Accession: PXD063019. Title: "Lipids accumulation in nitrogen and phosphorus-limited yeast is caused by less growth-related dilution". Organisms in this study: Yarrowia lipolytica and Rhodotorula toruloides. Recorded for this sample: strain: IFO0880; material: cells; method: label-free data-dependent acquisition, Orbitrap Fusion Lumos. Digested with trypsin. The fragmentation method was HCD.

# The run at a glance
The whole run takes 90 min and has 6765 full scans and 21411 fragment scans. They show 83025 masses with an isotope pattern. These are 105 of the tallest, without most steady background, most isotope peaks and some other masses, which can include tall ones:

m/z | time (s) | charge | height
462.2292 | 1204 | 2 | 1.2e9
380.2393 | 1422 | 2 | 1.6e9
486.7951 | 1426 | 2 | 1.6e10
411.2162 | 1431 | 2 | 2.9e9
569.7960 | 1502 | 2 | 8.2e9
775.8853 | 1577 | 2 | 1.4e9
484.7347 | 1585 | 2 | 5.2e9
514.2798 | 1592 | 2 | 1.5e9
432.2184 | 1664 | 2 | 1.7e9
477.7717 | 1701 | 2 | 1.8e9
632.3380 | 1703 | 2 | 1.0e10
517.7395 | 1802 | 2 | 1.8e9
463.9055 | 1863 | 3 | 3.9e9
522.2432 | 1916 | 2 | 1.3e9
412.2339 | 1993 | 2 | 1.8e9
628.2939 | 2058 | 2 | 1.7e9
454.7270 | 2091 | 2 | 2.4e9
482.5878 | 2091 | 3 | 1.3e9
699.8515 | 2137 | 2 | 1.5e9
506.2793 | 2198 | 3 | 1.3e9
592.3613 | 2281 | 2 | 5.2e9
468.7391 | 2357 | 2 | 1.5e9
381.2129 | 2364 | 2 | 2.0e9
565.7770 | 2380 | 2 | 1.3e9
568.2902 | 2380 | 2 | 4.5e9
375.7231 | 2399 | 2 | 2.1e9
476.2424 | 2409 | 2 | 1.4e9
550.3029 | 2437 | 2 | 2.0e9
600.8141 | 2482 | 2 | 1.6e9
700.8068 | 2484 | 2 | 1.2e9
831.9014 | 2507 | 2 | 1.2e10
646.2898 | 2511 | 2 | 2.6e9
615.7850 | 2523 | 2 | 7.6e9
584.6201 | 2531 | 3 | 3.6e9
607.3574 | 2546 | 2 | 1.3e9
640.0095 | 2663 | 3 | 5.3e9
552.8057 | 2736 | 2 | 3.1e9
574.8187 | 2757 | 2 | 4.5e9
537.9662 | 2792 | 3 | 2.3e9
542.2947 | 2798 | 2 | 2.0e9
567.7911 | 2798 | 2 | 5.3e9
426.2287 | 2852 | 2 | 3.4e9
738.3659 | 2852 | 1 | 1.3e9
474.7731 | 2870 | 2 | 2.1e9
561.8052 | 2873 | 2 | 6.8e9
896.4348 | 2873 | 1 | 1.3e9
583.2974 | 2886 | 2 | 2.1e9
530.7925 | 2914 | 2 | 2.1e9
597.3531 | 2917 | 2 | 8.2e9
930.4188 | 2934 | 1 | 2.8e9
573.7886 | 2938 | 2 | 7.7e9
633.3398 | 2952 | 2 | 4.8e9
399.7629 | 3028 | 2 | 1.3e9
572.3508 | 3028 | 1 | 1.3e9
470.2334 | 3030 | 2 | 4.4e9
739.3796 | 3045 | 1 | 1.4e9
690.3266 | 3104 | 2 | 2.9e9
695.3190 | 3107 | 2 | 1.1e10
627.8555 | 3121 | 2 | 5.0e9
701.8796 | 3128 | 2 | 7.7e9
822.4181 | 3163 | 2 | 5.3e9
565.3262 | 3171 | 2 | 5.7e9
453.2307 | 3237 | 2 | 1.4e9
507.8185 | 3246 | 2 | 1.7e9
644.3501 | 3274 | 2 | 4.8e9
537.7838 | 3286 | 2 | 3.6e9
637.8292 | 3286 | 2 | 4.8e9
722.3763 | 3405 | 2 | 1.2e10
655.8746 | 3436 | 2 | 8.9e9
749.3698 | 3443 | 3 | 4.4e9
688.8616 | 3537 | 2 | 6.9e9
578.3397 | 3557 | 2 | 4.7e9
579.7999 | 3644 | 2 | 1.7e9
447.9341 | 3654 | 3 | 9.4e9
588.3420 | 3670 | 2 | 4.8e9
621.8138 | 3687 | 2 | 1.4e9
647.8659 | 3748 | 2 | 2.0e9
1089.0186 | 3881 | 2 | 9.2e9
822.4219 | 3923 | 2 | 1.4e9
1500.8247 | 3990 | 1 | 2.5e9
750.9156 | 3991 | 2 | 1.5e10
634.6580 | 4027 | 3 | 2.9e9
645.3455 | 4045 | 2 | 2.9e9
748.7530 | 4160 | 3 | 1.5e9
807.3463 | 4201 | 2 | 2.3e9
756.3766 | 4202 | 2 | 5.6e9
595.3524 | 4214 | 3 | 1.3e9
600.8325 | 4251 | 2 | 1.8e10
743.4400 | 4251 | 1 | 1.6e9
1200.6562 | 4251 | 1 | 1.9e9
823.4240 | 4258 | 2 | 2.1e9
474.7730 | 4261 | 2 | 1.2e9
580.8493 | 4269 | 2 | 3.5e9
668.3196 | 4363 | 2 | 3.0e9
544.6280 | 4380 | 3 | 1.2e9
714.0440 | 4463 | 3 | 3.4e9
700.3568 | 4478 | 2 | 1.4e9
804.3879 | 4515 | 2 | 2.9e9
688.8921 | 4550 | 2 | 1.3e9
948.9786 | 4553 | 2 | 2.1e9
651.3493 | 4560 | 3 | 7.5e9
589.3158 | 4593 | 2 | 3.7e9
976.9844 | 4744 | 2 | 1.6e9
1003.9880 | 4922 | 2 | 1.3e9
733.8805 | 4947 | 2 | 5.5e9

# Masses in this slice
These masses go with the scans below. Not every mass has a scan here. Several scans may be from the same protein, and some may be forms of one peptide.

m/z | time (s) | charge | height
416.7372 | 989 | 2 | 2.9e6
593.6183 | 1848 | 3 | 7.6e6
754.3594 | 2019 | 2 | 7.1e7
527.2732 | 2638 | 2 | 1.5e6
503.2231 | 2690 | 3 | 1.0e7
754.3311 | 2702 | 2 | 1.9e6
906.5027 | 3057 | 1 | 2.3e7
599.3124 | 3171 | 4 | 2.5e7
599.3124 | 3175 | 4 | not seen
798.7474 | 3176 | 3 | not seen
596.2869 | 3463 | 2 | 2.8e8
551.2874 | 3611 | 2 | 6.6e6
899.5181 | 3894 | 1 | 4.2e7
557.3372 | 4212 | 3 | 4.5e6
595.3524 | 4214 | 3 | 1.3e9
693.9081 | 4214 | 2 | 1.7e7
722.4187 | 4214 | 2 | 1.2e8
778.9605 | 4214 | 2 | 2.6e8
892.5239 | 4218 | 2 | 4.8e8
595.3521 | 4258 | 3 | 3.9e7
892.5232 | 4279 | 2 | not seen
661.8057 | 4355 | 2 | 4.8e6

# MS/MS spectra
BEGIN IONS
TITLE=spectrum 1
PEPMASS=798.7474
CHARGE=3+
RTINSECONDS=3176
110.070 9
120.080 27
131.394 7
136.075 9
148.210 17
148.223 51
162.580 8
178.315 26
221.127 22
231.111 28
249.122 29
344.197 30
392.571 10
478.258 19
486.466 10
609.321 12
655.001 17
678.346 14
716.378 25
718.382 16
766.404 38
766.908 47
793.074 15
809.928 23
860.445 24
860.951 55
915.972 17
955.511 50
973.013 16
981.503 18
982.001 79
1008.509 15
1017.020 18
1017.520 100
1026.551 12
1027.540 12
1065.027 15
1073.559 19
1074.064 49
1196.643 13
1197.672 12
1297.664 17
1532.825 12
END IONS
Peak assignments: y8 (955.51); y8^2 (478.26); y9 (1026.55); y11 (1196.64); y14^2 (766.40); y15^2 (809.93); y16^2 (860.45); y18^2 (981.50); y19^2 (1017.02); y19^3 (678.35); y20^2 (1073.56); b2 (249.12); y17-17^2 (915.97); y19-17^2 (1008.51); y20-17^2 (1065.03); b2-18 (231.11); b3-18 (344.20); a2 (221.13); prec-17^3 (793.07); Imm-H (110.07); Imm-F (120.08); Imm-Y (136.08); y14^2 isotope (766.91)
Candidate: FTLANQTSPHTGLAPLHYAAQR
Certainty: 0.90
Protein: FGENESH: predicted gene_9.412 protein (FGENESH: predicted gene_9.412, A0A0K3CL74)

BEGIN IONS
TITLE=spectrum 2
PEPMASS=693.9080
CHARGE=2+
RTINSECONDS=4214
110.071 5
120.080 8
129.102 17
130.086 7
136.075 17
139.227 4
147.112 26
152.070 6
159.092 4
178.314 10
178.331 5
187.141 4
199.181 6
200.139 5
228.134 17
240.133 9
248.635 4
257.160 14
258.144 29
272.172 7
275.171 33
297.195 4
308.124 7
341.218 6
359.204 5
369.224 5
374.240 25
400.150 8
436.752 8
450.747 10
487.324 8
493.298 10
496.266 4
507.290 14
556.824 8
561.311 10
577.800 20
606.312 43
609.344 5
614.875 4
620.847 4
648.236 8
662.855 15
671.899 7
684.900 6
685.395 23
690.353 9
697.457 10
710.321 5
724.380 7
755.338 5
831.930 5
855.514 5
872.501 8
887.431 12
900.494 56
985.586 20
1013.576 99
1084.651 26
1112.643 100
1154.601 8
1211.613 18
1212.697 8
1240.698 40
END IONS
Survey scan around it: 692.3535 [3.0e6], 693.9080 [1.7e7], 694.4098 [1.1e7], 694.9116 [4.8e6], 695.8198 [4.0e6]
Peak assignments: y1 (147.11); y2 (275.17); y3 (374.24); y4 (487.32); y6 (697.46); y10^2 (614.88); b3 (258.14); b5 (561.31); b6 (690.35); b8 (900.49); b8^2 (450.75); b9 (1013.58); b9^2 (507.29); b10 (1112.64); b10^2 (556.82); b11 (1240.70); b11^2 (620.85); y1-18 (129.10); y1-17 (130.09); y2-18 (257.16); b3-18 (240.13); a8 (872.50); a9 (985.59); a10 (1084.65); a11 (1212.70); prec-18^2 (684.90); prec-17^2 (685.40); internal VQ-28 (200.14); internal VQ (228.13); internal IVQ (341.22); Imm-F (120.08)
Candidate: GTVFREPIIVQK
Certainty: 0.99
Protein: isocitrate dehydrogenase (NADP(+)) (FGENESH: predicted gene_15.66, A0A0K3CMN9)

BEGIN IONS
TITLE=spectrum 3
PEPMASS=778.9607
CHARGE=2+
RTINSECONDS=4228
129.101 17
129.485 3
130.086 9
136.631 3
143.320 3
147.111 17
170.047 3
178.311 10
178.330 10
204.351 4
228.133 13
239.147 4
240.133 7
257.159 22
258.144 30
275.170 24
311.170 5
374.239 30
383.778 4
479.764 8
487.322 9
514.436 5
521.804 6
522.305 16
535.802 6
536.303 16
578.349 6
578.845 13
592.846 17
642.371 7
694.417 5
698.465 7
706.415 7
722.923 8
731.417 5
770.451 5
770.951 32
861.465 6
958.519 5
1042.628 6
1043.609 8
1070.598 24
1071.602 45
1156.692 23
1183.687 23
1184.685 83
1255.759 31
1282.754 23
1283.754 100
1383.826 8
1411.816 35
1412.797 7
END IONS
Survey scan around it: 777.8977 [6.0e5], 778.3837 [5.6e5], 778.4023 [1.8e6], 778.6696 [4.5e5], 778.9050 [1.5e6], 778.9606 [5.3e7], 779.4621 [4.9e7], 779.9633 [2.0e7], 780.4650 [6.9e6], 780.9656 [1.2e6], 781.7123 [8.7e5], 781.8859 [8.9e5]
Compared with scan 2, this peptide measures about 170.11 Da heavier. The two peak together, so the shorter may have broken off the longer in the ion source. The peaks in common include scan 2's y1, y2, y3 and y4. Shifted by that mass, divided by the ion's charge: scan 2's b5 to 731.42 (b7 here), b8 to 1070.60 (b10 here), b8^2 to 535.80 (b10^2 here), b9 to 1183.69 (b11 here), b10 to 1282.75 (b12 here).
Peak assignments: y1 (147.11); y2 (275.17); y3 (374.24); y4 (487.32); b3 (228.13); b7 (731.42); b10 (1070.60); b10^2 (535.80); b11 (1183.69); b12 (1282.75); y1-18 (129.10); y1-17 (130.09); y2-18 (257.16); y2-17 (258.14); b4-18 (311.17); prec-17^2 (770.45)
Candidate: LGGTVFREPIIVQK
Certainty: 0.90
Protein: isocitrate dehydrogenase (NADP(+)) (FGENESH: predicted gene_15.66, A0A0K3CMN9)

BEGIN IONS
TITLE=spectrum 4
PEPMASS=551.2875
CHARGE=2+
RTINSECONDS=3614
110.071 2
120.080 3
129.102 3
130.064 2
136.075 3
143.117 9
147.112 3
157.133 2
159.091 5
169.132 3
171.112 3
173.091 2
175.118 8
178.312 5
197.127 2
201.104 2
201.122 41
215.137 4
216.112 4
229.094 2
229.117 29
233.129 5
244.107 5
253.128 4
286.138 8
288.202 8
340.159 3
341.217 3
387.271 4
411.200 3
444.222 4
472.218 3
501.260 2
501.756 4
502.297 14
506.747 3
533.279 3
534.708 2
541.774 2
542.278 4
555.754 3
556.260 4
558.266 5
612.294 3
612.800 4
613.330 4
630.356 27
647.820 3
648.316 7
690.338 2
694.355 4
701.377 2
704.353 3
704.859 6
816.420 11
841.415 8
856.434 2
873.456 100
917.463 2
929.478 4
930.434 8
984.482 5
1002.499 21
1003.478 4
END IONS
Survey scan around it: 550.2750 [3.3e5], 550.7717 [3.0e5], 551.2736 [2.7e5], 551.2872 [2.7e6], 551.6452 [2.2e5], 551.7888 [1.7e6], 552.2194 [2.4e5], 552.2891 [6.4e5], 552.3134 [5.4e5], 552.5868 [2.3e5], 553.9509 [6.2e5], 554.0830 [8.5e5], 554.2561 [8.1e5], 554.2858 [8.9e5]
Peak assignments: y1 (175.12); y2 (288.20); y3 (387.27); y4 (502.30); y5 (630.36); y7 (873.46); y8 (1002.50); y8^2 (501.76); b2 (229.12); b3 (286.14); b4 (472.22); y5-17 (613.33); y7-17 (856.43); y8-18 (984.48); a2 (201.12); a4 (444.22); prec-18^2 (542.28); internal GW-28 (216.11); internal GW (244.11); Imm-W (159.09)
Candidate: VEGWQDVLR
Certainty: 0.99
Protein: BY PROTMAP: gi|472580375|gb|EMS18182.1| telomeric DNA binding protein [Rhodosporidium toruloides NP11] gi|647402902|emb|CDR49088.1| RHTO0S23e00386g1_1 [Rhodosporidium toruloides] (FGENESH: predicted gene_5.179, A0A0K3CD09)

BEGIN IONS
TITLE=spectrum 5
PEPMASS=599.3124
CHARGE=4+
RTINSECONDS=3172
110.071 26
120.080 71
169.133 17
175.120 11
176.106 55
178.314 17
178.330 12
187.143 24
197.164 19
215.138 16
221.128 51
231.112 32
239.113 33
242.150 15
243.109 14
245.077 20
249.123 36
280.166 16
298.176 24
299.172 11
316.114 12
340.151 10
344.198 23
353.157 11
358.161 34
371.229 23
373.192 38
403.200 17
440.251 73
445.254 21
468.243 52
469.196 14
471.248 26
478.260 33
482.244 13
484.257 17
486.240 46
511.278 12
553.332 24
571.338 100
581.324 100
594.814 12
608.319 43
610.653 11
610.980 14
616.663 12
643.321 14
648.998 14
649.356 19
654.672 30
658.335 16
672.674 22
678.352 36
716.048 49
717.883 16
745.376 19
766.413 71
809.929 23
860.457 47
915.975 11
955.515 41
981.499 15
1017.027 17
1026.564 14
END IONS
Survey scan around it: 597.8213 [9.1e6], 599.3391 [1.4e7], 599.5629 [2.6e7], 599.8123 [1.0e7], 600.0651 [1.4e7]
The same neutral mass as scan 1, at another charge and at about the same time. The peaks in common include that scan's y8, y8^2, y14^2, y15^2, y16^2, y18^2, y19^2 and y19^3.
Peak assignments: y1 (175.12); y4 (445.25); y5 (608.32); y6 (745.38); y6^2 (373.19); y8 (955.52); y8^2 (478.26); y12^2 (649.36); y13^2 (717.88); y14^2 (766.41); y14^3 (511.28); y15^2 (809.93); y16^2 (860.46); y17^3 (616.66); y18^2 (981.50); y18^3 (654.67); y19^2 (1017.03); y19^3 (678.35); y20^3 (716.05); b2 (249.12); y17-17^2 (915.98); b2-18 (231.11); b3-18 (344.20); a2 (221.13); prec-18^4 (594.81); internal TL-28 (187.14); internal TL (215.14); internal HT (239.11); internal GLA (242.15); internal NQ (243.11); internal LAN (299.17); Imm-H (110.07); Imm-F (120.08)
Candidate: FTLANQTSPHTGLAPLHYAAQR
Certainty: 0.99
Protein: FGENESH: predicted gene_9.412 protein (FGENESH: predicted gene_9.412, A0A0K3CL74)

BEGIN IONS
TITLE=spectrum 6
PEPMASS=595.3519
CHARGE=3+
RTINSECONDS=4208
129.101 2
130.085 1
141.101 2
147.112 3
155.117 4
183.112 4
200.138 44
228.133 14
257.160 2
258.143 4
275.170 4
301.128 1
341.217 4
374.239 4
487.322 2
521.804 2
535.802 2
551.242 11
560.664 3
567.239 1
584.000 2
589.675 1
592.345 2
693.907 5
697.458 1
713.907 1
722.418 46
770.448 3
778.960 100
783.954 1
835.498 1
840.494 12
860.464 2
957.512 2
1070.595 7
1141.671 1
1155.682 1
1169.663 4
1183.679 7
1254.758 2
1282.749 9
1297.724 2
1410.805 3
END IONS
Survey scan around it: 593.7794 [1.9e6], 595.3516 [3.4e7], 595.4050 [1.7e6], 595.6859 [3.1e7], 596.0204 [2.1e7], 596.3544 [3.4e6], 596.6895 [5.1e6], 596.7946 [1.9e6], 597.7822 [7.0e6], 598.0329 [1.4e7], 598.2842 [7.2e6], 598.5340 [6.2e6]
Compared with scan 3, the neutral mass is about 227.13 Da heavier. The two peak together, so the shorter may have broken off the longer in the ion source. Recurring here: that scan's y1, y2, y3 and y4. Shifted by that mass: scan 3's b10 to 1297.72 (b12 here), b11 to 1410.81 (b13 here).
Peak assignments: y1 (147.11); y2 (275.17); y3 (374.24); y4 (487.32); y6 (697.46); y12^2 (693.91); y13^2 (722.42); y14^2 (778.96); y15^2 (835.50); b2 (228.13); b3 (341.22); b12 (1297.72); b13 (1410.81); y1-18 (129.10); y1-17 (130.09); y2-18 (257.16); y2-17 (258.14); y13-17^2 (713.91); y14-17^2 (770.45); a2 (200.14); prec-17^3 (589.68)
Candidate: NILGGTVFREPIIVQK
Certainty: 0.99
Protein: isocitrate dehydrogenase (NADP(+)) (FGENESH: predicted gene_15.66, A0A0K3CMN9)

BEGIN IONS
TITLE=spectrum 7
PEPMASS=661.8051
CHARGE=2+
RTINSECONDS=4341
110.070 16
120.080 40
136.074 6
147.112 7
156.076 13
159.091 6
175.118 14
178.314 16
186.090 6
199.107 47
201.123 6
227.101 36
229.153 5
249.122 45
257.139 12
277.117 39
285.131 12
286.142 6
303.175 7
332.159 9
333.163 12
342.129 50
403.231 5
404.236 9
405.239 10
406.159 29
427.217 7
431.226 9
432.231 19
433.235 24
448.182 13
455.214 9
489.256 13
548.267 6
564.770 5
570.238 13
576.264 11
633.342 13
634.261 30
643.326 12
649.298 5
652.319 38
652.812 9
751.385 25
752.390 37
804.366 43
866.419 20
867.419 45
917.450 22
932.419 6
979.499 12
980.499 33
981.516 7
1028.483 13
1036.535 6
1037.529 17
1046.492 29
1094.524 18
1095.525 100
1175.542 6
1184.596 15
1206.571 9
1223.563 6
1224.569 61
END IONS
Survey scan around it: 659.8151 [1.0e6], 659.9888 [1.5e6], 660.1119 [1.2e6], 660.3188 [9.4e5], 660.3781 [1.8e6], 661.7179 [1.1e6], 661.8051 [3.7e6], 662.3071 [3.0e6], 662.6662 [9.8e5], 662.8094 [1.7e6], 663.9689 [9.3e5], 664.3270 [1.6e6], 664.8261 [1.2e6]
Peak assignments: y1 (156.08); y3 (448.18); y4 (634.26); y6 (804.37); y7 (917.45); y8 (1046.49); y9 (1175.54); b2 (277.12); b3 (406.16); b5 (576.26); y8-18 (1028.48); a2 (249.12); a5 (548.27); Imm-H (110.07); Imm-F (120.08); Imm-Y (136.07); Imm-W (159.09)
Candidate: FEELGIWYEH
Certainty: 0.99
Protein: isocitrate dehydrogenase (NADP(+)) (FGENESH: predicted gene_15.66, A0A0K3CMN9)

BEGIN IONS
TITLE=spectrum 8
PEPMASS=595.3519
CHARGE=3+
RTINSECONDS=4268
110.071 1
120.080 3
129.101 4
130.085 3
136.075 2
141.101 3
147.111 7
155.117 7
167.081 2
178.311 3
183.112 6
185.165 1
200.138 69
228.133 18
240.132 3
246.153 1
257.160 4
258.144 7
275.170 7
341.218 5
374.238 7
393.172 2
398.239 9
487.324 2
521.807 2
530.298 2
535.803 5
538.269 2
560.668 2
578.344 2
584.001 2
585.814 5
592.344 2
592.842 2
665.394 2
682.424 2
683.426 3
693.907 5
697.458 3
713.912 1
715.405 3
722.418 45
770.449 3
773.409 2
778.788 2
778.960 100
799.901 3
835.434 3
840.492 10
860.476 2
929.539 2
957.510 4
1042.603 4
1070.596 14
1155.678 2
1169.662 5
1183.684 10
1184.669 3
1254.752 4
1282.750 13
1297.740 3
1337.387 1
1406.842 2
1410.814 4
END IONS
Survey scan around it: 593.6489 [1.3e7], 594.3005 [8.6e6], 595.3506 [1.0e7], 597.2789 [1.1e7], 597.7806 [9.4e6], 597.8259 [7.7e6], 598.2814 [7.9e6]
The same precursor as scan 6. Recurring here: scan 6's y1, y2, y3, y4, y6, y12^2, y13^2 and y14^2.
Peak assignments: y1 (147.11); y2 (275.17); y3 (374.24); y4 (487.32); y6 (697.46); y11^2 (665.39); y12^2 (693.91); y13^2 (722.42); y14^2 (778.96); b2 (228.13); b3 (341.22); b4 (398.24); b12 (1297.74); b13 (1410.81); y1-18 (129.10); y1-17 (130.09); y2-18 (257.16); y2-17 (258.14); y13-17^2 (713.91); y14-17^2 (770.45); a2 (200.14); Imm-F (120.08)
Candidate: NILGGTVFREPIIVQK
Certainty: 0.99
Protein: isocitrate dehydrogenase (NADP(+)) (FGENESH: predicted gene_15.66, A0A0K3CMN9)

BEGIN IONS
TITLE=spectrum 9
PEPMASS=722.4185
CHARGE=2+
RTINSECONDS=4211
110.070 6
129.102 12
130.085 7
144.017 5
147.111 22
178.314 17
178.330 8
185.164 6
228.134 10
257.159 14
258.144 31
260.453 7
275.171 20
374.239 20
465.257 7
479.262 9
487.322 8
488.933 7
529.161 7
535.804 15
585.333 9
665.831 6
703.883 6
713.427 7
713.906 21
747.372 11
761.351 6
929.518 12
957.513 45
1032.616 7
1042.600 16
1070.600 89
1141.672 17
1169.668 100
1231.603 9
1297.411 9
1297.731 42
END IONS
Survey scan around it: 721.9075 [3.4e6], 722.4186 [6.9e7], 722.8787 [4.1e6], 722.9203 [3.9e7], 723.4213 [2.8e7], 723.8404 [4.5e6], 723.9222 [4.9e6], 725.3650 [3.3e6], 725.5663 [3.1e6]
Compared with scan 2, this peptide measures about 57.02 Da heavier. The two peak together, so the shorter may have broken off the longer in the ion source. Recurring here: scan 2's y1, y2, y3 and y4. Shifted by that mass, divided by the ion's charge: scan 2's b6 to 747.37 (b7 here), b8 to 957.51 (b9 here), b8^2 to 479.26 (b9^2 here), b9 to 1070.60 (b10 here), b9^2 to 535.80 (b10^2 here).
Peak assignments: y1 (147.11); y2 (275.17); y3 (374.24); y4 (487.32); b7 (747.37); b9 (957.51); b9^2 (479.26); b10 (1070.60); b10^2 (535.80); b11 (1169.67); b11^2 (585.33); b12 (1297.73); y1-18 (129.10); y1-17 (130.09); y2-18 (257.16); y2-17 (258.14); a9 (929.52); a10 (1042.60); a11 (1141.67); prec-17^2 (713.91); internal VQ (228.13)
Candidate: GGTVFREPIIVQK
Certainty: 0.90
Protein: isocitrate dehydrogenase (NADP(+)) (FGENESH: predicted gene_15.66, A0A0K3CMN9)

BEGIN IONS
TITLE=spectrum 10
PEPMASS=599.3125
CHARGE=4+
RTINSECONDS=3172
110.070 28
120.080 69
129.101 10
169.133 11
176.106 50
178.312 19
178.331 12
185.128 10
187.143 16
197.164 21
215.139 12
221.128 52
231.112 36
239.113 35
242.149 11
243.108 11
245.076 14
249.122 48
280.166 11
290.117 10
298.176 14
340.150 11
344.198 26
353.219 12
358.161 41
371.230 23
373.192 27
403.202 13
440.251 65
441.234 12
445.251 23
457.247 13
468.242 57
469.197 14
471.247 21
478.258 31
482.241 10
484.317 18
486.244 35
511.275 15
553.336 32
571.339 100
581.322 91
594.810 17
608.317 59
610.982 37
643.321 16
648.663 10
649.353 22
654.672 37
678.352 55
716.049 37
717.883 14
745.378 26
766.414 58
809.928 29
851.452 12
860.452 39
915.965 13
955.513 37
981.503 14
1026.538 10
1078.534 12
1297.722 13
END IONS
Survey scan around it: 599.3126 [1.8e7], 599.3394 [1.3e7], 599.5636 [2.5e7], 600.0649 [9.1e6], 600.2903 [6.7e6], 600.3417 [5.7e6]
Same precursor as scan 5 and at about the same time. The peaks in common include scan 5's y14^2, y14^3, y15^2, y16^2, y18^2, y18^3, y19^3 and y20^3.
Peak assignments: y4 (445.25); y5 (608.32); y6 (745.38); y6^2 (373.19); y8 (955.51); y8^2 (478.26); y9 (1026.54); y12 (1297.72); y12^2 (649.35); y13^2 (717.88); y14^2 (766.41); y14^3 (511.28); y15^2 (809.93); y16^2 (860.45); y18^2 (981.50); y18^3 (654.67); y19^3 (678.35); y20^3 (716.05); b2 (249.12); y16-18^2 (851.45); y17-17^2 (915.97); b2-18 (231.11); b3-18 (344.20); a2 (221.13); prec-18^4 (594.81); internal LA (185.13); internal TL-28 (187.14); internal TL (215.14); internal HT (239.11); internal GLA (242.15); internal NQ (243.11); Imm-H (110.07); Imm-F (120.08)
Candidate: FTLANQTSPHTGLAPLHYAAQR
Certainty: 0.99
Protein: FGENESH: predicted gene_9.412 protein (FGENESH: predicted gene_9.412, A0A0K3CL74)

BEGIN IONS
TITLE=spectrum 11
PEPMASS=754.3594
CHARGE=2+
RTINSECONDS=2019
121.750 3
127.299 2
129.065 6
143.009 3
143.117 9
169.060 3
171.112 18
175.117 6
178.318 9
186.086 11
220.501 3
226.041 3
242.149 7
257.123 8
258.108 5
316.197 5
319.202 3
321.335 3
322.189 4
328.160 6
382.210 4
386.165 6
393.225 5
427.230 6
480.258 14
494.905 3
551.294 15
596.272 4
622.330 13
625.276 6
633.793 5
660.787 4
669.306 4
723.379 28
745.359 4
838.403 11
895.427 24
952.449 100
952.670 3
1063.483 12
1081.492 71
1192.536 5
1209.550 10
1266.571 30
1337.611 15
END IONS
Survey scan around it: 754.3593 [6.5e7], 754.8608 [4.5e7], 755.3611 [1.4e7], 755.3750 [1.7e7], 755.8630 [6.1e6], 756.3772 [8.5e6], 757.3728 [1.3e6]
Peak assignments: y1 (175.12); y2 (322.19); y3 (393.23); y4 (480.26); y5 (551.29); y6 (622.33); y7 (723.38); y8 (838.40); y9 (895.43); y10 (952.45); y11 (1081.49); y12 (1209.55); y13 (1266.57); y13^2 (633.79); y14 (1337.61); y14^2 (669.31); b2 (171.11); b3 (242.15); b5 (427.23); y11-18 (1063.48); y12-17 (1192.54); y13-17^2 (625.28); y14-17^2 (660.79); b7-17 (596.27); a2 (143.12); prec-18^2 (745.36); internal AG (129.07); internal GQ (186.09); internal AGQ (257.12); internal QE (258.11); internal AAGQ (328.16); internal AGQE (386.17)
Candidate: VAAGQEGGDTAASAFR
Certainty: 0.99
Protein: BY PROTMAP: gi|472584788|gb|EMS22363.1| UDP-glucose:glycoprotein glucosyltransferase [Rhodosporidium toruloides NP11] gi|647401077|emb|CDR47046.1| RHTO0S13e05138g1_1 [Rhodosporidium toruloides] (FGENESH: predicted gene_18.98, A0A0K3CW64)

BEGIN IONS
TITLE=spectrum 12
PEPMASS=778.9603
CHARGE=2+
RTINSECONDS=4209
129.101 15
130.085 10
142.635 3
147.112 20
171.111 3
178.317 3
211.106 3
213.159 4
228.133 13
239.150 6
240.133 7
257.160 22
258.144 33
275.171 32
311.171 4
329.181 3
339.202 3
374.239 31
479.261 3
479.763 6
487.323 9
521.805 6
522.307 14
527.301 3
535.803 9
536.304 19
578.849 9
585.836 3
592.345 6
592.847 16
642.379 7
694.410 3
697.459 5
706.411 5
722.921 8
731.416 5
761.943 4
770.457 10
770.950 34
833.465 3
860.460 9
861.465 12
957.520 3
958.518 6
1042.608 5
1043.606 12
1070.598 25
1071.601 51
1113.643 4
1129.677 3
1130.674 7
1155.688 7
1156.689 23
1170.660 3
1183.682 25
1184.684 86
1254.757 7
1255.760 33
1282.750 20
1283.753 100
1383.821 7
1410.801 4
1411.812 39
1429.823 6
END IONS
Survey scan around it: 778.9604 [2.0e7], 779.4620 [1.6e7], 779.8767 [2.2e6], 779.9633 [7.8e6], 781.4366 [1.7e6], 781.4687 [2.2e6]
The same precursor as scan 3 and at about the same time. Recurring here: scan 3's b10, b10^2, b11, b12, y1, y2, y3 and y4.
Peak assignments: y1 (147.11); y2 (275.17); y3 (374.24); y4 (487.32); y6 (697.46); y9 (1129.68); b2 (171.11); b3 (228.13); b4 (329.18); b7 (731.42); b8 (860.46); b9 (957.52); b9^2 (479.26); b10 (1070.60); b10^2 (535.80); b11 (1183.68); b11^2 (592.35); b12 (1282.75); b13 (1410.80); y1-18 (129.10); y1-17 (130.09); y2-18 (257.16); y2-17 (258.14); b4-18 (311.17); a10 (1042.61); a11 (1155.69); a12 (1254.76)
Candidate: LGGTVFREPIIVQK
Certainty: 0.99
Protein: isocitrate dehydrogenase (NADP(+)) (FGENESH: predicted gene_15.66, A0A0K3CMN9)

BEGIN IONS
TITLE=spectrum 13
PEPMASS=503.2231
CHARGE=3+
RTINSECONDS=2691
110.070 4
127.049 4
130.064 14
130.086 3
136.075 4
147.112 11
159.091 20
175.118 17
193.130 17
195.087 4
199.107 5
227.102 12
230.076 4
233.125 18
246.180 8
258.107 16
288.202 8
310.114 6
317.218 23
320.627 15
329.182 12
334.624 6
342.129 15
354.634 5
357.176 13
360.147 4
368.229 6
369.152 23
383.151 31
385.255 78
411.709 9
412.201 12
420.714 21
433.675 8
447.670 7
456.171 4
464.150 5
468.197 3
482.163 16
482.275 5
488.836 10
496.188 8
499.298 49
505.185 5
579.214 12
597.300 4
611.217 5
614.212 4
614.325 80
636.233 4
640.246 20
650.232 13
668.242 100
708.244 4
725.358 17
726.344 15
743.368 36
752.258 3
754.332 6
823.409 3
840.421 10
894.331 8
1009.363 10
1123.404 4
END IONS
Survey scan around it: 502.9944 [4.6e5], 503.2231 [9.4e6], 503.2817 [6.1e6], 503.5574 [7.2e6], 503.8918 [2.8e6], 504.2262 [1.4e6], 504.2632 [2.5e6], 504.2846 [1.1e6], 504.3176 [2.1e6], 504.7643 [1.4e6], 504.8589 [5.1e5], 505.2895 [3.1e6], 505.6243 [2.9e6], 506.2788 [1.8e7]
Peak assignments: y1 (175.12); y2 (288.20); y3 (385.26); y3^2 (193.13); y4 (499.30); y5 (614.33); y6 (743.37); y7 (840.42); y7^2 (420.71); b3 (230.08); b5 (482.16); b6 (668.24); b6^2 (334.62); b7^2 (383.15); b8 (894.33); b8^2 (447.67); b9 (1009.36); b9^2 (505.19); b10 (1123.40); y3-17 (368.23); y4-17 (482.28); y5-17 (597.30); y6-18 (725.36); y6-17 (726.34); y7-18^2 (411.71); y7-17^2 (412.20); b5-18 (464.15); b6-18 (650.23); a6 (640.25); prec^2 (754.33); internal GH (195.09); internal PE-28 (199.11); internal PE (227.10); internal DGH (310.11); internal PED (342.13); internal PEDN (456.17); Imm-H (110.07); Imm-W (159.09)
Candidate: GDGHDWPEDNPLR
Certainty: 0.99
Protein: BY PROTMAP: gi|472584788|gb|EMS22363.1| UDP-glucose:glycoprotein glucosyltransferase [Rhodosporidium toruloides NP11] gi|647401077|emb|CDR47046.1| RHTO0S13e05138g1_1 [Rhodosporidium toruloides] (FGENESH: predicted gene_18.98, A0A0K3CW64)

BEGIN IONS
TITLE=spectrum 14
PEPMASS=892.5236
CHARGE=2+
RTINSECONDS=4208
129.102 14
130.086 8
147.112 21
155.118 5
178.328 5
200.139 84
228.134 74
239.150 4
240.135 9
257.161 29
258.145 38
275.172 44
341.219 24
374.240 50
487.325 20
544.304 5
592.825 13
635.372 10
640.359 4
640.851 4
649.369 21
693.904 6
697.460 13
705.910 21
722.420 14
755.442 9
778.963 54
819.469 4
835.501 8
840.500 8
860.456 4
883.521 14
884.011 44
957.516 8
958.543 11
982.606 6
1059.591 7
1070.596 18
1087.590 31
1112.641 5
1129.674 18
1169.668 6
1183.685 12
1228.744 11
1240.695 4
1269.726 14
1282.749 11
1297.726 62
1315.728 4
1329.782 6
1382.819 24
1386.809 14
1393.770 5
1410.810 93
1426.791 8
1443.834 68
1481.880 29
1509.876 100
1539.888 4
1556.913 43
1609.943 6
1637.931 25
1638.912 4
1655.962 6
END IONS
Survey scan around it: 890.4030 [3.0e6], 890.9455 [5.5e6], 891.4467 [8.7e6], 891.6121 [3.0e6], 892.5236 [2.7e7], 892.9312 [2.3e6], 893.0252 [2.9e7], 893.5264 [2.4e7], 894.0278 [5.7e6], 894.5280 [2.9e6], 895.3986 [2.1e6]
Same neutral mass as scan 6, at another charge and at about the same time. Recurring here: that scan's y2, y3, y4, y6, y12^2, y13^2, y14^2 and y15^2.
Peak assignments: y1 (147.11); y2 (275.17); y3 (374.24); y4 (487.33); y6 (697.46); y8 (982.61); y9 (1129.67); y10 (1228.74); y11 (1329.78); y12 (1386.81); y12^2 (693.90); y13 (1443.83); y13^2 (722.42); y14 (1556.91); y14^2 (778.96); y15^2 (835.50); b2 (228.13); b3 (341.22); b9 (958.54); b10 (1087.59); b10^2 (544.30); b11^2 (592.83); b12 (1297.73); b12^2 (649.37); b13 (1410.81); b13^2 (705.91); b14 (1509.88); b14^2 (755.44); b15 (1637.93); b15^2 (819.47); y1-18 (129.10); y1-17 (130.09); y2-18 (257.16); y2-17 (258.15); y9-17 (1112.64); y13-17 (1426.79); y14-17 (1539.89); b12-18^2 (640.36); b12-17^2 (640.85); b13-17 (1393.77); a2 (200.14); a10 (1059.59); a12 (1269.73); a13 (1382.82); a14 (1481.88); a15 (1609.94); prec-18^2 (883.52); prec-17^2 (884.01)
Candidate: NILGGTVFREPIIVQK
Certainty: 0.99
Protein: isocitrate dehydrogenase (NADP(+)) (FGENESH: predicted gene_15.66, A0A0K3CMN9)

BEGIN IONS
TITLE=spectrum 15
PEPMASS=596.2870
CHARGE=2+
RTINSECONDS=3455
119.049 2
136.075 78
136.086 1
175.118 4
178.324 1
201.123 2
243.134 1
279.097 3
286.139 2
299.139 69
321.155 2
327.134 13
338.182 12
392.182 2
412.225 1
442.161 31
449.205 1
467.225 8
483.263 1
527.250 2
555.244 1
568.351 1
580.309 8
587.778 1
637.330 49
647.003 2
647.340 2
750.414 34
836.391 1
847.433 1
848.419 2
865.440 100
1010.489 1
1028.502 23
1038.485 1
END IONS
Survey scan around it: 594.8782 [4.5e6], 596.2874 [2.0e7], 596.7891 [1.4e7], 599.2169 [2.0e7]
Peak assignments: y1 (175.12); y2 (338.18); y3 (467.23); y4 (580.31); y5 (637.33); y6 (750.41); y7 (865.44); y8 (1028.50); b2 (327.13); b3 (442.16); b4 (555.24); y2-17 (321.16); y7-18 (847.43); y7-17 (848.42); y8-18 (1010.49); a2 (299.14); a4 (527.25); prec-17^2 (587.78); internal LE (243.13); internal YD (279.10); internal DLG (286.14); internal YDL (392.18); internal YDLG (449.21); Imm-Y (136.08)
Candidate: YYDLGLEYR
Certainty: 0.75
Next best: YYDLGIEYR [0.20]
These differ only by I and L, which have the same mass.
Protein: isocitrate dehydrogenase (NADP(+)) (FGENESH: predicted gene_15.66, A0A0K3CMN9)

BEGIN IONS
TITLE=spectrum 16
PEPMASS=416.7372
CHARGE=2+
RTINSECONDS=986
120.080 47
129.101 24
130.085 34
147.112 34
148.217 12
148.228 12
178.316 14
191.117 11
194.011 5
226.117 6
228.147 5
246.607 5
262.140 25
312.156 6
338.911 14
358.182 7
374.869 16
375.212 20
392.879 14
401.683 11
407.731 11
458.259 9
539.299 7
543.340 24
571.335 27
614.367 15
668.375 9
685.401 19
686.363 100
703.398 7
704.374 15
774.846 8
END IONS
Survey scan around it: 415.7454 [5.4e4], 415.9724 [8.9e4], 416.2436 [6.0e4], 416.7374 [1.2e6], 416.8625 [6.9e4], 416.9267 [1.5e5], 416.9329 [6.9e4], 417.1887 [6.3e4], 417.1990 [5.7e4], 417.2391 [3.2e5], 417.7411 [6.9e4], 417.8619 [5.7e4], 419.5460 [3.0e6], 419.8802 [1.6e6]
Peak assignments: y1 (147.11); y2 (262.14); y4 (458.26); y5 (614.37); y6 (685.40); b3 (375.21); b5 (571.34); b6 (686.36); y1-18 (129.10); y1-17 (130.09); y6-17 (668.38); b3-17 (358.18); a2 (191.12); a5 (543.34); prec-18^2 (407.73); internal AR (228.15); internal PVD (312.16); Imm-F (120.08)
Candidate: FARPVDK
Certainty: 0.85
Next best: another sequence or form [0.15]
Protein: RHTO0S06e11320g1_1 (RHTO0S_06e11320g, A0A061B3I4)

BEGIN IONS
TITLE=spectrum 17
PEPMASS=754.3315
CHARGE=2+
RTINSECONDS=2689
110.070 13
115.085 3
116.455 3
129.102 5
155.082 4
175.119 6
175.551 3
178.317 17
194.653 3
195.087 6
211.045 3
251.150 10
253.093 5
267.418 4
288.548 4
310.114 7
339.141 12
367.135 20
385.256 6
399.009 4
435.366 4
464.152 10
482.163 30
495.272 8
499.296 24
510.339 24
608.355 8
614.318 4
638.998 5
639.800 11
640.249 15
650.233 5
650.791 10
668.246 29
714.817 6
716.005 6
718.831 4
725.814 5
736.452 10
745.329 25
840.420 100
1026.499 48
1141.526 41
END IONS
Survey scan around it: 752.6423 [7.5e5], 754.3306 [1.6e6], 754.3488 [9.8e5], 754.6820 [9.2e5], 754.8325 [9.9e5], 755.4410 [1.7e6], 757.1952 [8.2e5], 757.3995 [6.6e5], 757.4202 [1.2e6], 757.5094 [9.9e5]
The same neutral mass as scan 13, in a different charge state and at about the same time. Recurring here: that scan's b5, b6, y1, y3, y4 and y7.
Peak assignments: y1 (175.12); y3 (385.26); y4 (499.30); y7 (840.42); y8 (1026.50); y9 (1141.53); y10^2 (639.80); y12^2 (725.81); b4 (367.14); b5 (482.16); b6 (668.25); b5-18 (464.15); b6-18 (650.23); a4 (339.14); a6 (640.25); prec-18^2 (745.33); internal GH (195.09); internal HD (253.09); internal DGH (310.11); Imm-H (110.07)
Candidate: GDGHDWPEDNPLR
Certainty: 0.99
Protein: BY PROTMAP: gi|472584788|gb|EMS22363.1| UDP-glucose:glycoprotein glucosyltransferase [Rhodosporidium toruloides NP11] gi|647401077|emb|CDR47046.1| RHTO0S13e05138g1_1 [Rhodosporidium toruloides] (FGENESH: predicted gene_18.98, A0A0K3CW64)

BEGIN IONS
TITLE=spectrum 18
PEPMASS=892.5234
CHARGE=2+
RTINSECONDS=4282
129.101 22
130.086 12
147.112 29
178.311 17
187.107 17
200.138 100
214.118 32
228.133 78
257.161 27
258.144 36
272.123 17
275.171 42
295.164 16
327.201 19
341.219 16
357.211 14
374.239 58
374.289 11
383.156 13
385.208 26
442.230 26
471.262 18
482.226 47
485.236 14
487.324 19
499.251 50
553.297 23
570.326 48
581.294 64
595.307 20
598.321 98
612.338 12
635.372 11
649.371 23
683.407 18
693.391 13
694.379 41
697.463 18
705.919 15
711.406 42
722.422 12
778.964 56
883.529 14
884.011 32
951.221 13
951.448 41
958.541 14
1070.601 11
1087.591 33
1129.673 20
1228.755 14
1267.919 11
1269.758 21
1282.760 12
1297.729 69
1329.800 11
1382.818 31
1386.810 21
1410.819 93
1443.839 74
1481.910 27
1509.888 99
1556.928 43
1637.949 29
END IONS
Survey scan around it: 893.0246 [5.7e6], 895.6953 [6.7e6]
The same precursor as scan 14. Recurring here: scan 14's y9, y10, y11, y12, y13, y13^2, y14 and y14^2.
Peak assignments: y1 (147.11); y2 (275.17); y3 (374.24); y4 (487.32); y6 (697.46); y9 (1129.67); y10 (1228.76); y11 (1329.80); y12 (1386.81); y13 (1443.84); y13^2 (722.42); y14 (1556.93); y14^2 (778.96); b2 (228.13); b3 (341.22); b9 (958.54); b10 (1087.59); b12 (1297.73); b12^2 (649.37); b13 (1410.82); b13^2 (705.92); b14 (1509.89); b15 (1637.95); y1-18 (129.10); y1-17 (130.09); y2-18 (257.16); y2-17 (258.14); y3-17 (357.21); b9-17^2 (471.26); a2 (200.14); a13 (1382.82); prec-18^2 (883.53); prec-17^2 (884.01)
Candidate: NILGGTVFREPIIVQK
Certainty: 0.99
Protein: isocitrate dehydrogenase (NADP(+)) (FGENESH: predicted gene_15.66, A0A0K3CMN9)

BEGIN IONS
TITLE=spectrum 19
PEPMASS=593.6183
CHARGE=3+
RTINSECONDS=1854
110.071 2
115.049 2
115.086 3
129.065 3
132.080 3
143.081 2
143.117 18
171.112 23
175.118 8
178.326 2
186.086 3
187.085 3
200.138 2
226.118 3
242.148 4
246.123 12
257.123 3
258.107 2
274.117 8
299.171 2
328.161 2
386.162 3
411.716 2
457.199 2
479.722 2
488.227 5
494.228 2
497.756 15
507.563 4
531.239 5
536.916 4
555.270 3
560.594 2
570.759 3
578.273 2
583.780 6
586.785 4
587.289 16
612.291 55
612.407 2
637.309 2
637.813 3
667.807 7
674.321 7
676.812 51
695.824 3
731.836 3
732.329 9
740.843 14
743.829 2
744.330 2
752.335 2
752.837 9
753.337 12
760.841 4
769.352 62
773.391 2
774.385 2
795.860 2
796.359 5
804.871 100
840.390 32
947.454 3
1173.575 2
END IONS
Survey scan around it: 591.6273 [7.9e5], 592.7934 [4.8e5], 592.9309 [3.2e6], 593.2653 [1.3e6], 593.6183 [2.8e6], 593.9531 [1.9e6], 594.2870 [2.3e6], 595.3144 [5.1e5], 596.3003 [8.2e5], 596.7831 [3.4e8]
Against scan 11, the neutral mass is about 271.13 Da heavier. Recurring here: that scan's b2, b3 and y1. Shifted by that mass, divided by the ion's charge: that scan's y13^2 to 769.35 (y15^2 here), y14^2 to 804.87 (y16^2 here).
Peak assignments: y1 (175.12); y7^2 (411.72); y9^2 (497.76); y10^2 (555.27); y11^2 (583.78); y12^2 (612.29); y13^2 (676.81); y14^2 (740.84); y15^2 (769.35); y16^2 (804.87); y16^3 (536.92); y17^2 (840.39); y17^3 (560.59); b2 (171.11); b3 (242.15); b4 (299.17); y13-18^2 (667.81); y14-18^2 (731.84); y14-17^2 (732.33); y15-17^2 (760.84); y16-18^2 (795.86); y16-17^2 (796.36); a2 (143.12); internal GG (115.05); internal AA-28 (115.09); internal AG (129.07); internal AA (143.08); internal GQ (186.09); internal AGQ (257.12); internal QE (258.11); internal AAGQ (328.16)
Candidate: VAAGQEGGDTAASAFRDR
Certainty: 0.99
Protein: BY PROTMAP: gi|472584788|gb|EMS22363.1| UDP-glucose:glycoprotein glucosyltransferase [Rhodosporidium toruloides NP11] gi|647401077|emb|CDR47046.1| RHTO0S13e05138g1_1 [Rhodosporidium toruloides] (FGENESH: predicted gene_18.98, A0A0K3CW64)
Probable co-eluting peptide: SWDDTPQSSVSSSTHR (3+), giving b2 (274.12); y5 (587.29); y6 (674.32); y7 (773.39); y9 (947.45)

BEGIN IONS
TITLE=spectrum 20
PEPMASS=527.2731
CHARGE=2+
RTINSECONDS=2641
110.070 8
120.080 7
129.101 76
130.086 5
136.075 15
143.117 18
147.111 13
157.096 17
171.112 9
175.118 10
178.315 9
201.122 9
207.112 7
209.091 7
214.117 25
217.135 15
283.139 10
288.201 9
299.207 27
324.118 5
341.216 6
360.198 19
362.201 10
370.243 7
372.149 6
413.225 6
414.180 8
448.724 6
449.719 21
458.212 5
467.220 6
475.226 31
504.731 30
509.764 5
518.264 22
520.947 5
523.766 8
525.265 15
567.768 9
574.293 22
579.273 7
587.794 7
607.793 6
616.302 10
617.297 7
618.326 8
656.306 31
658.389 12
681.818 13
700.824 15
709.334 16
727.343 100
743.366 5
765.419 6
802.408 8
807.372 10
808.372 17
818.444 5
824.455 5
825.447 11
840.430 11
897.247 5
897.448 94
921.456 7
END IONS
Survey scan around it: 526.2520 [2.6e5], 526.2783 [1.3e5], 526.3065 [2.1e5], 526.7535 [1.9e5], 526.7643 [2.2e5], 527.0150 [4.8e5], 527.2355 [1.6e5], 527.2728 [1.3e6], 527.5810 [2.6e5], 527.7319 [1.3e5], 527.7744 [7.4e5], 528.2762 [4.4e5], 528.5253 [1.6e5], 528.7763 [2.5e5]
Peak assignments: y1 (147.11); y3 (362.20); y4 (525.27); y5 (656.31); y6 (727.34); y7 (840.43); y8 (897.45); b2 (157.10); b3 (214.12); y1-17 (130.09); y6-18 (709.33); a2 (129.10); prec-18^2 (518.26); internal GL-28 (143.12); internal GL (171.11); internal VGLA (341.22); Imm-Y (136.08)
Candidate: GVGLAMYNTK
Certainty: 0.99
Protein: isocitrate dehydrogenase (NADP(+)) (FGENESH: predicted gene_15.66, A0A0K3CMN9)

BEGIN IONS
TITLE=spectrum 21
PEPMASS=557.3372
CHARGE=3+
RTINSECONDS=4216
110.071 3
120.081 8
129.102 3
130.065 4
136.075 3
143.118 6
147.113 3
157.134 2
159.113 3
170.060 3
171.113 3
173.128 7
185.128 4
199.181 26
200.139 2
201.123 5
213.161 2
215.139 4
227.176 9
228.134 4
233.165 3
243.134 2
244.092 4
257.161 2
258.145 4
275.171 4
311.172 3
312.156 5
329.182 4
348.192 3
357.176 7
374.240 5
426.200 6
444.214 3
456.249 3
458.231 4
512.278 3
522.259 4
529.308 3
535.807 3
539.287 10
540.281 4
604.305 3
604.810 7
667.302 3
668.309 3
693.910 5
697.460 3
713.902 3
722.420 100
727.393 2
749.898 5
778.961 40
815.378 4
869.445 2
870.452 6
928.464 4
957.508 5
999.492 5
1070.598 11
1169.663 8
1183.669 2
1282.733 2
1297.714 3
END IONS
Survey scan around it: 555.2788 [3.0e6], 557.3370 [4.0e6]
Relative to scan 3, the neutral mass is about 113.08 Da heavier. The two peak together, so the shorter may have broken off the longer in the ion source. Shared peaks include that scan's y1, y2 and y3.
Peak assignments: y1 (147.11); y2 (275.17); y3 (374.24); y6 (697.46); y12^2 (693.91); y13^2 (722.42); y14^2 (778.96); b2 (227.18); b10 (1070.60); b10^2 (535.81); y1-18 (129.10); y2-18 (257.16); y2-17 (258.15); y13-17^2 (713.90); a2 (199.18); internal LG-28 (143.12); internal LG (171.11); internal TV-28 (173.13); internal VQ-28 (200.14); internal TV (201.12); internal IV (213.16); internal VQ (228.13); internal LGGT (329.18); internal TVF (348.19); Imm-F (120.08)
Candidate: ILGGTVFREPIIVQK
Certainty: 0.99
Protein: isocitrate dehydrogenase (NADP(+)) (FGENESH: predicted gene_15.66, A0A0K3CMN9)

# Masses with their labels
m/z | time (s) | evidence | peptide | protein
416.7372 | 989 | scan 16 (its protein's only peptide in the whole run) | FARPVDK | RHTO0S06e11320g1_1 (A0A061B3I4) (rests on one peptide)
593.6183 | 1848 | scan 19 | VAAGQEGGDTAASAFRDR | BY PROTMAP: gi|472584788|gb|EMS22363.1| UDP-glucose:glycoprotein glucosyltransferase [Rhodosporidium toruloides NP11] gi|647401077|emb|CDR47046.1| RHTO0S13e05138g1_1 [Rhodosporidium toruloides] (A0A0K3CW64)
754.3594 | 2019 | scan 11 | VAAGQEGGDTAASAFR | BY PROTMAP: gi|472584788|gb|EMS22363.1| UDP-glucose:glycoprotein glucosyltransferase [Rhodosporidium toruloides NP11] gi|647401077|emb|CDR47046.1| RHTO0S13e05138g1_1 [Rhodosporidium toruloides] (A0A0K3CW64)
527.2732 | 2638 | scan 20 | GVGLAMYNTK | isocitrate dehydrogenase (NADP(+)) (A0A0K3CMN9)
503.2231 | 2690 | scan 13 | GDGHDWPEDNPLR | BY PROTMAP: gi|472584788|gb|EMS22363.1| UDP-glucose:glycoprotein glucosyltransferase [Rhodosporidium toruloides NP11] gi|647401077|emb|CDR47046.1| RHTO0S13e05138g1_1 [Rhodosporidium toruloides] (A0A0K3CW64)
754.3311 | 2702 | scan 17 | GDGHDWPEDNPLR | BY PROTMAP: gi|472584788|gb|EMS22363.1| UDP-glucose:glycoprotein glucosyltransferase [Rhodosporidium toruloides NP11] gi|647401077|emb|CDR47046.1| RHTO0S13e05138g1_1 [Rhodosporidium toruloides] (A0A0K3CW64)
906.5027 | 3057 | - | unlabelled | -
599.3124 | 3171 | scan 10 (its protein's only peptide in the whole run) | FTLANQTSPHTGLAPLHYAAQR | FGENESH: predicted gene_9.412 protein (A0A0K3CL74) (rests on one peptide)
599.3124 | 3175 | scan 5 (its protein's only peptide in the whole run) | FTLANQTSPHTGLAPLHYAAQR | FGENESH: predicted gene_9.412 protein (A0A0K3CL74) (rests on one peptide)
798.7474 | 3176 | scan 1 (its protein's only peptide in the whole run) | FTLANQTSPHTGLAPLHYAAQR | FGENESH: predicted gene_9.412 protein (A0A0K3CL74) (rests on one peptide)
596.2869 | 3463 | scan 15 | YYDLGLEYR (I or L uncertain) | isocitrate dehydrogenase (NADP(+)) (A0A0K3CMN9)
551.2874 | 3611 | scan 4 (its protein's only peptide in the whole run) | VEGWQDVLR | BY PROTMAP: gi|472580375|gb|EMS18182.1| telomeric DNA binding protein [Rhodosporidium toruloides NP11] gi|647402902|emb|CDR49088.1| RHTO0S23e00386g1_1 [Rhodosporidium toruloides] (A0A0K3CD09) (rests on one peptide)
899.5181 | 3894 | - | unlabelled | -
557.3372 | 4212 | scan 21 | ILGGTVFREPIIVQK | isocitrate dehydrogenase (NADP(+)) (A0A0K3CMN9)
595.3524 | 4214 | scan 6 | NILGGTVFREPIIVQK | isocitrate dehydrogenase (NADP(+)) (A0A0K3CMN9)
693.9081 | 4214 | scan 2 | GTVFREPIIVQK | isocitrate dehydrogenase (NADP(+)) (A0A0K3CMN9)
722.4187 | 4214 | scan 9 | GGTVFREPIIVQK | isocitrate dehydrogenase (NADP(+)) (A0A0K3CMN9)
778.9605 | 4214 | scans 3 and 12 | LGGTVFREPIIVQK | isocitrate dehydrogenase (NADP(+)) (A0A0K3CMN9)
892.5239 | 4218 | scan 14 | NILGGTVFREPIIVQK | isocitrate dehydrogenase (NADP(+)) (A0A0K3CMN9)
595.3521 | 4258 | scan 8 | NILGGTVFREPIIVQK | isocitrate dehydrogenase (NADP(+)) (A0A0K3CMN9)
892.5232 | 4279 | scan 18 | NILGGTVFREPIIVQK | isocitrate dehydrogenase (NADP(+)) (A0A0K3CMN9)
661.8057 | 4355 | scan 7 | FEELGIWYEH | isocitrate dehydrogenase (NADP(+)) (A0A0K3CMN9)

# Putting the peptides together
- Scans 2, 3, 6, 7, 8, 9, 12, 14, 15, 18, 20 and 21: 8 peptides of isocitrate dehydrogenase (NADP(+)) (FGENESH: predicted gene_15.66, A0A0K3CMN9). These scans cover residues 147-155, 207-222, 283-292 and 345-354 of its 522 residues.
- Scans 11, 13, 17 and 19: 3 peptides of BY PROTMAP: gi|472584788|gb|EMS22363.1| UDP-glucose:glycoprotein glucosyltransferase [Rhodosporidium toruloides NP11] gi|647401077|emb|CDR47046.1| RHTO0S13e05138g1_1 [Rhodosporidium toruloides] (FGENESH: predicted gene_18.98, A0A0K3CW64). These scans cover residues 912-924 and 1634-1651 of its 1693 residues.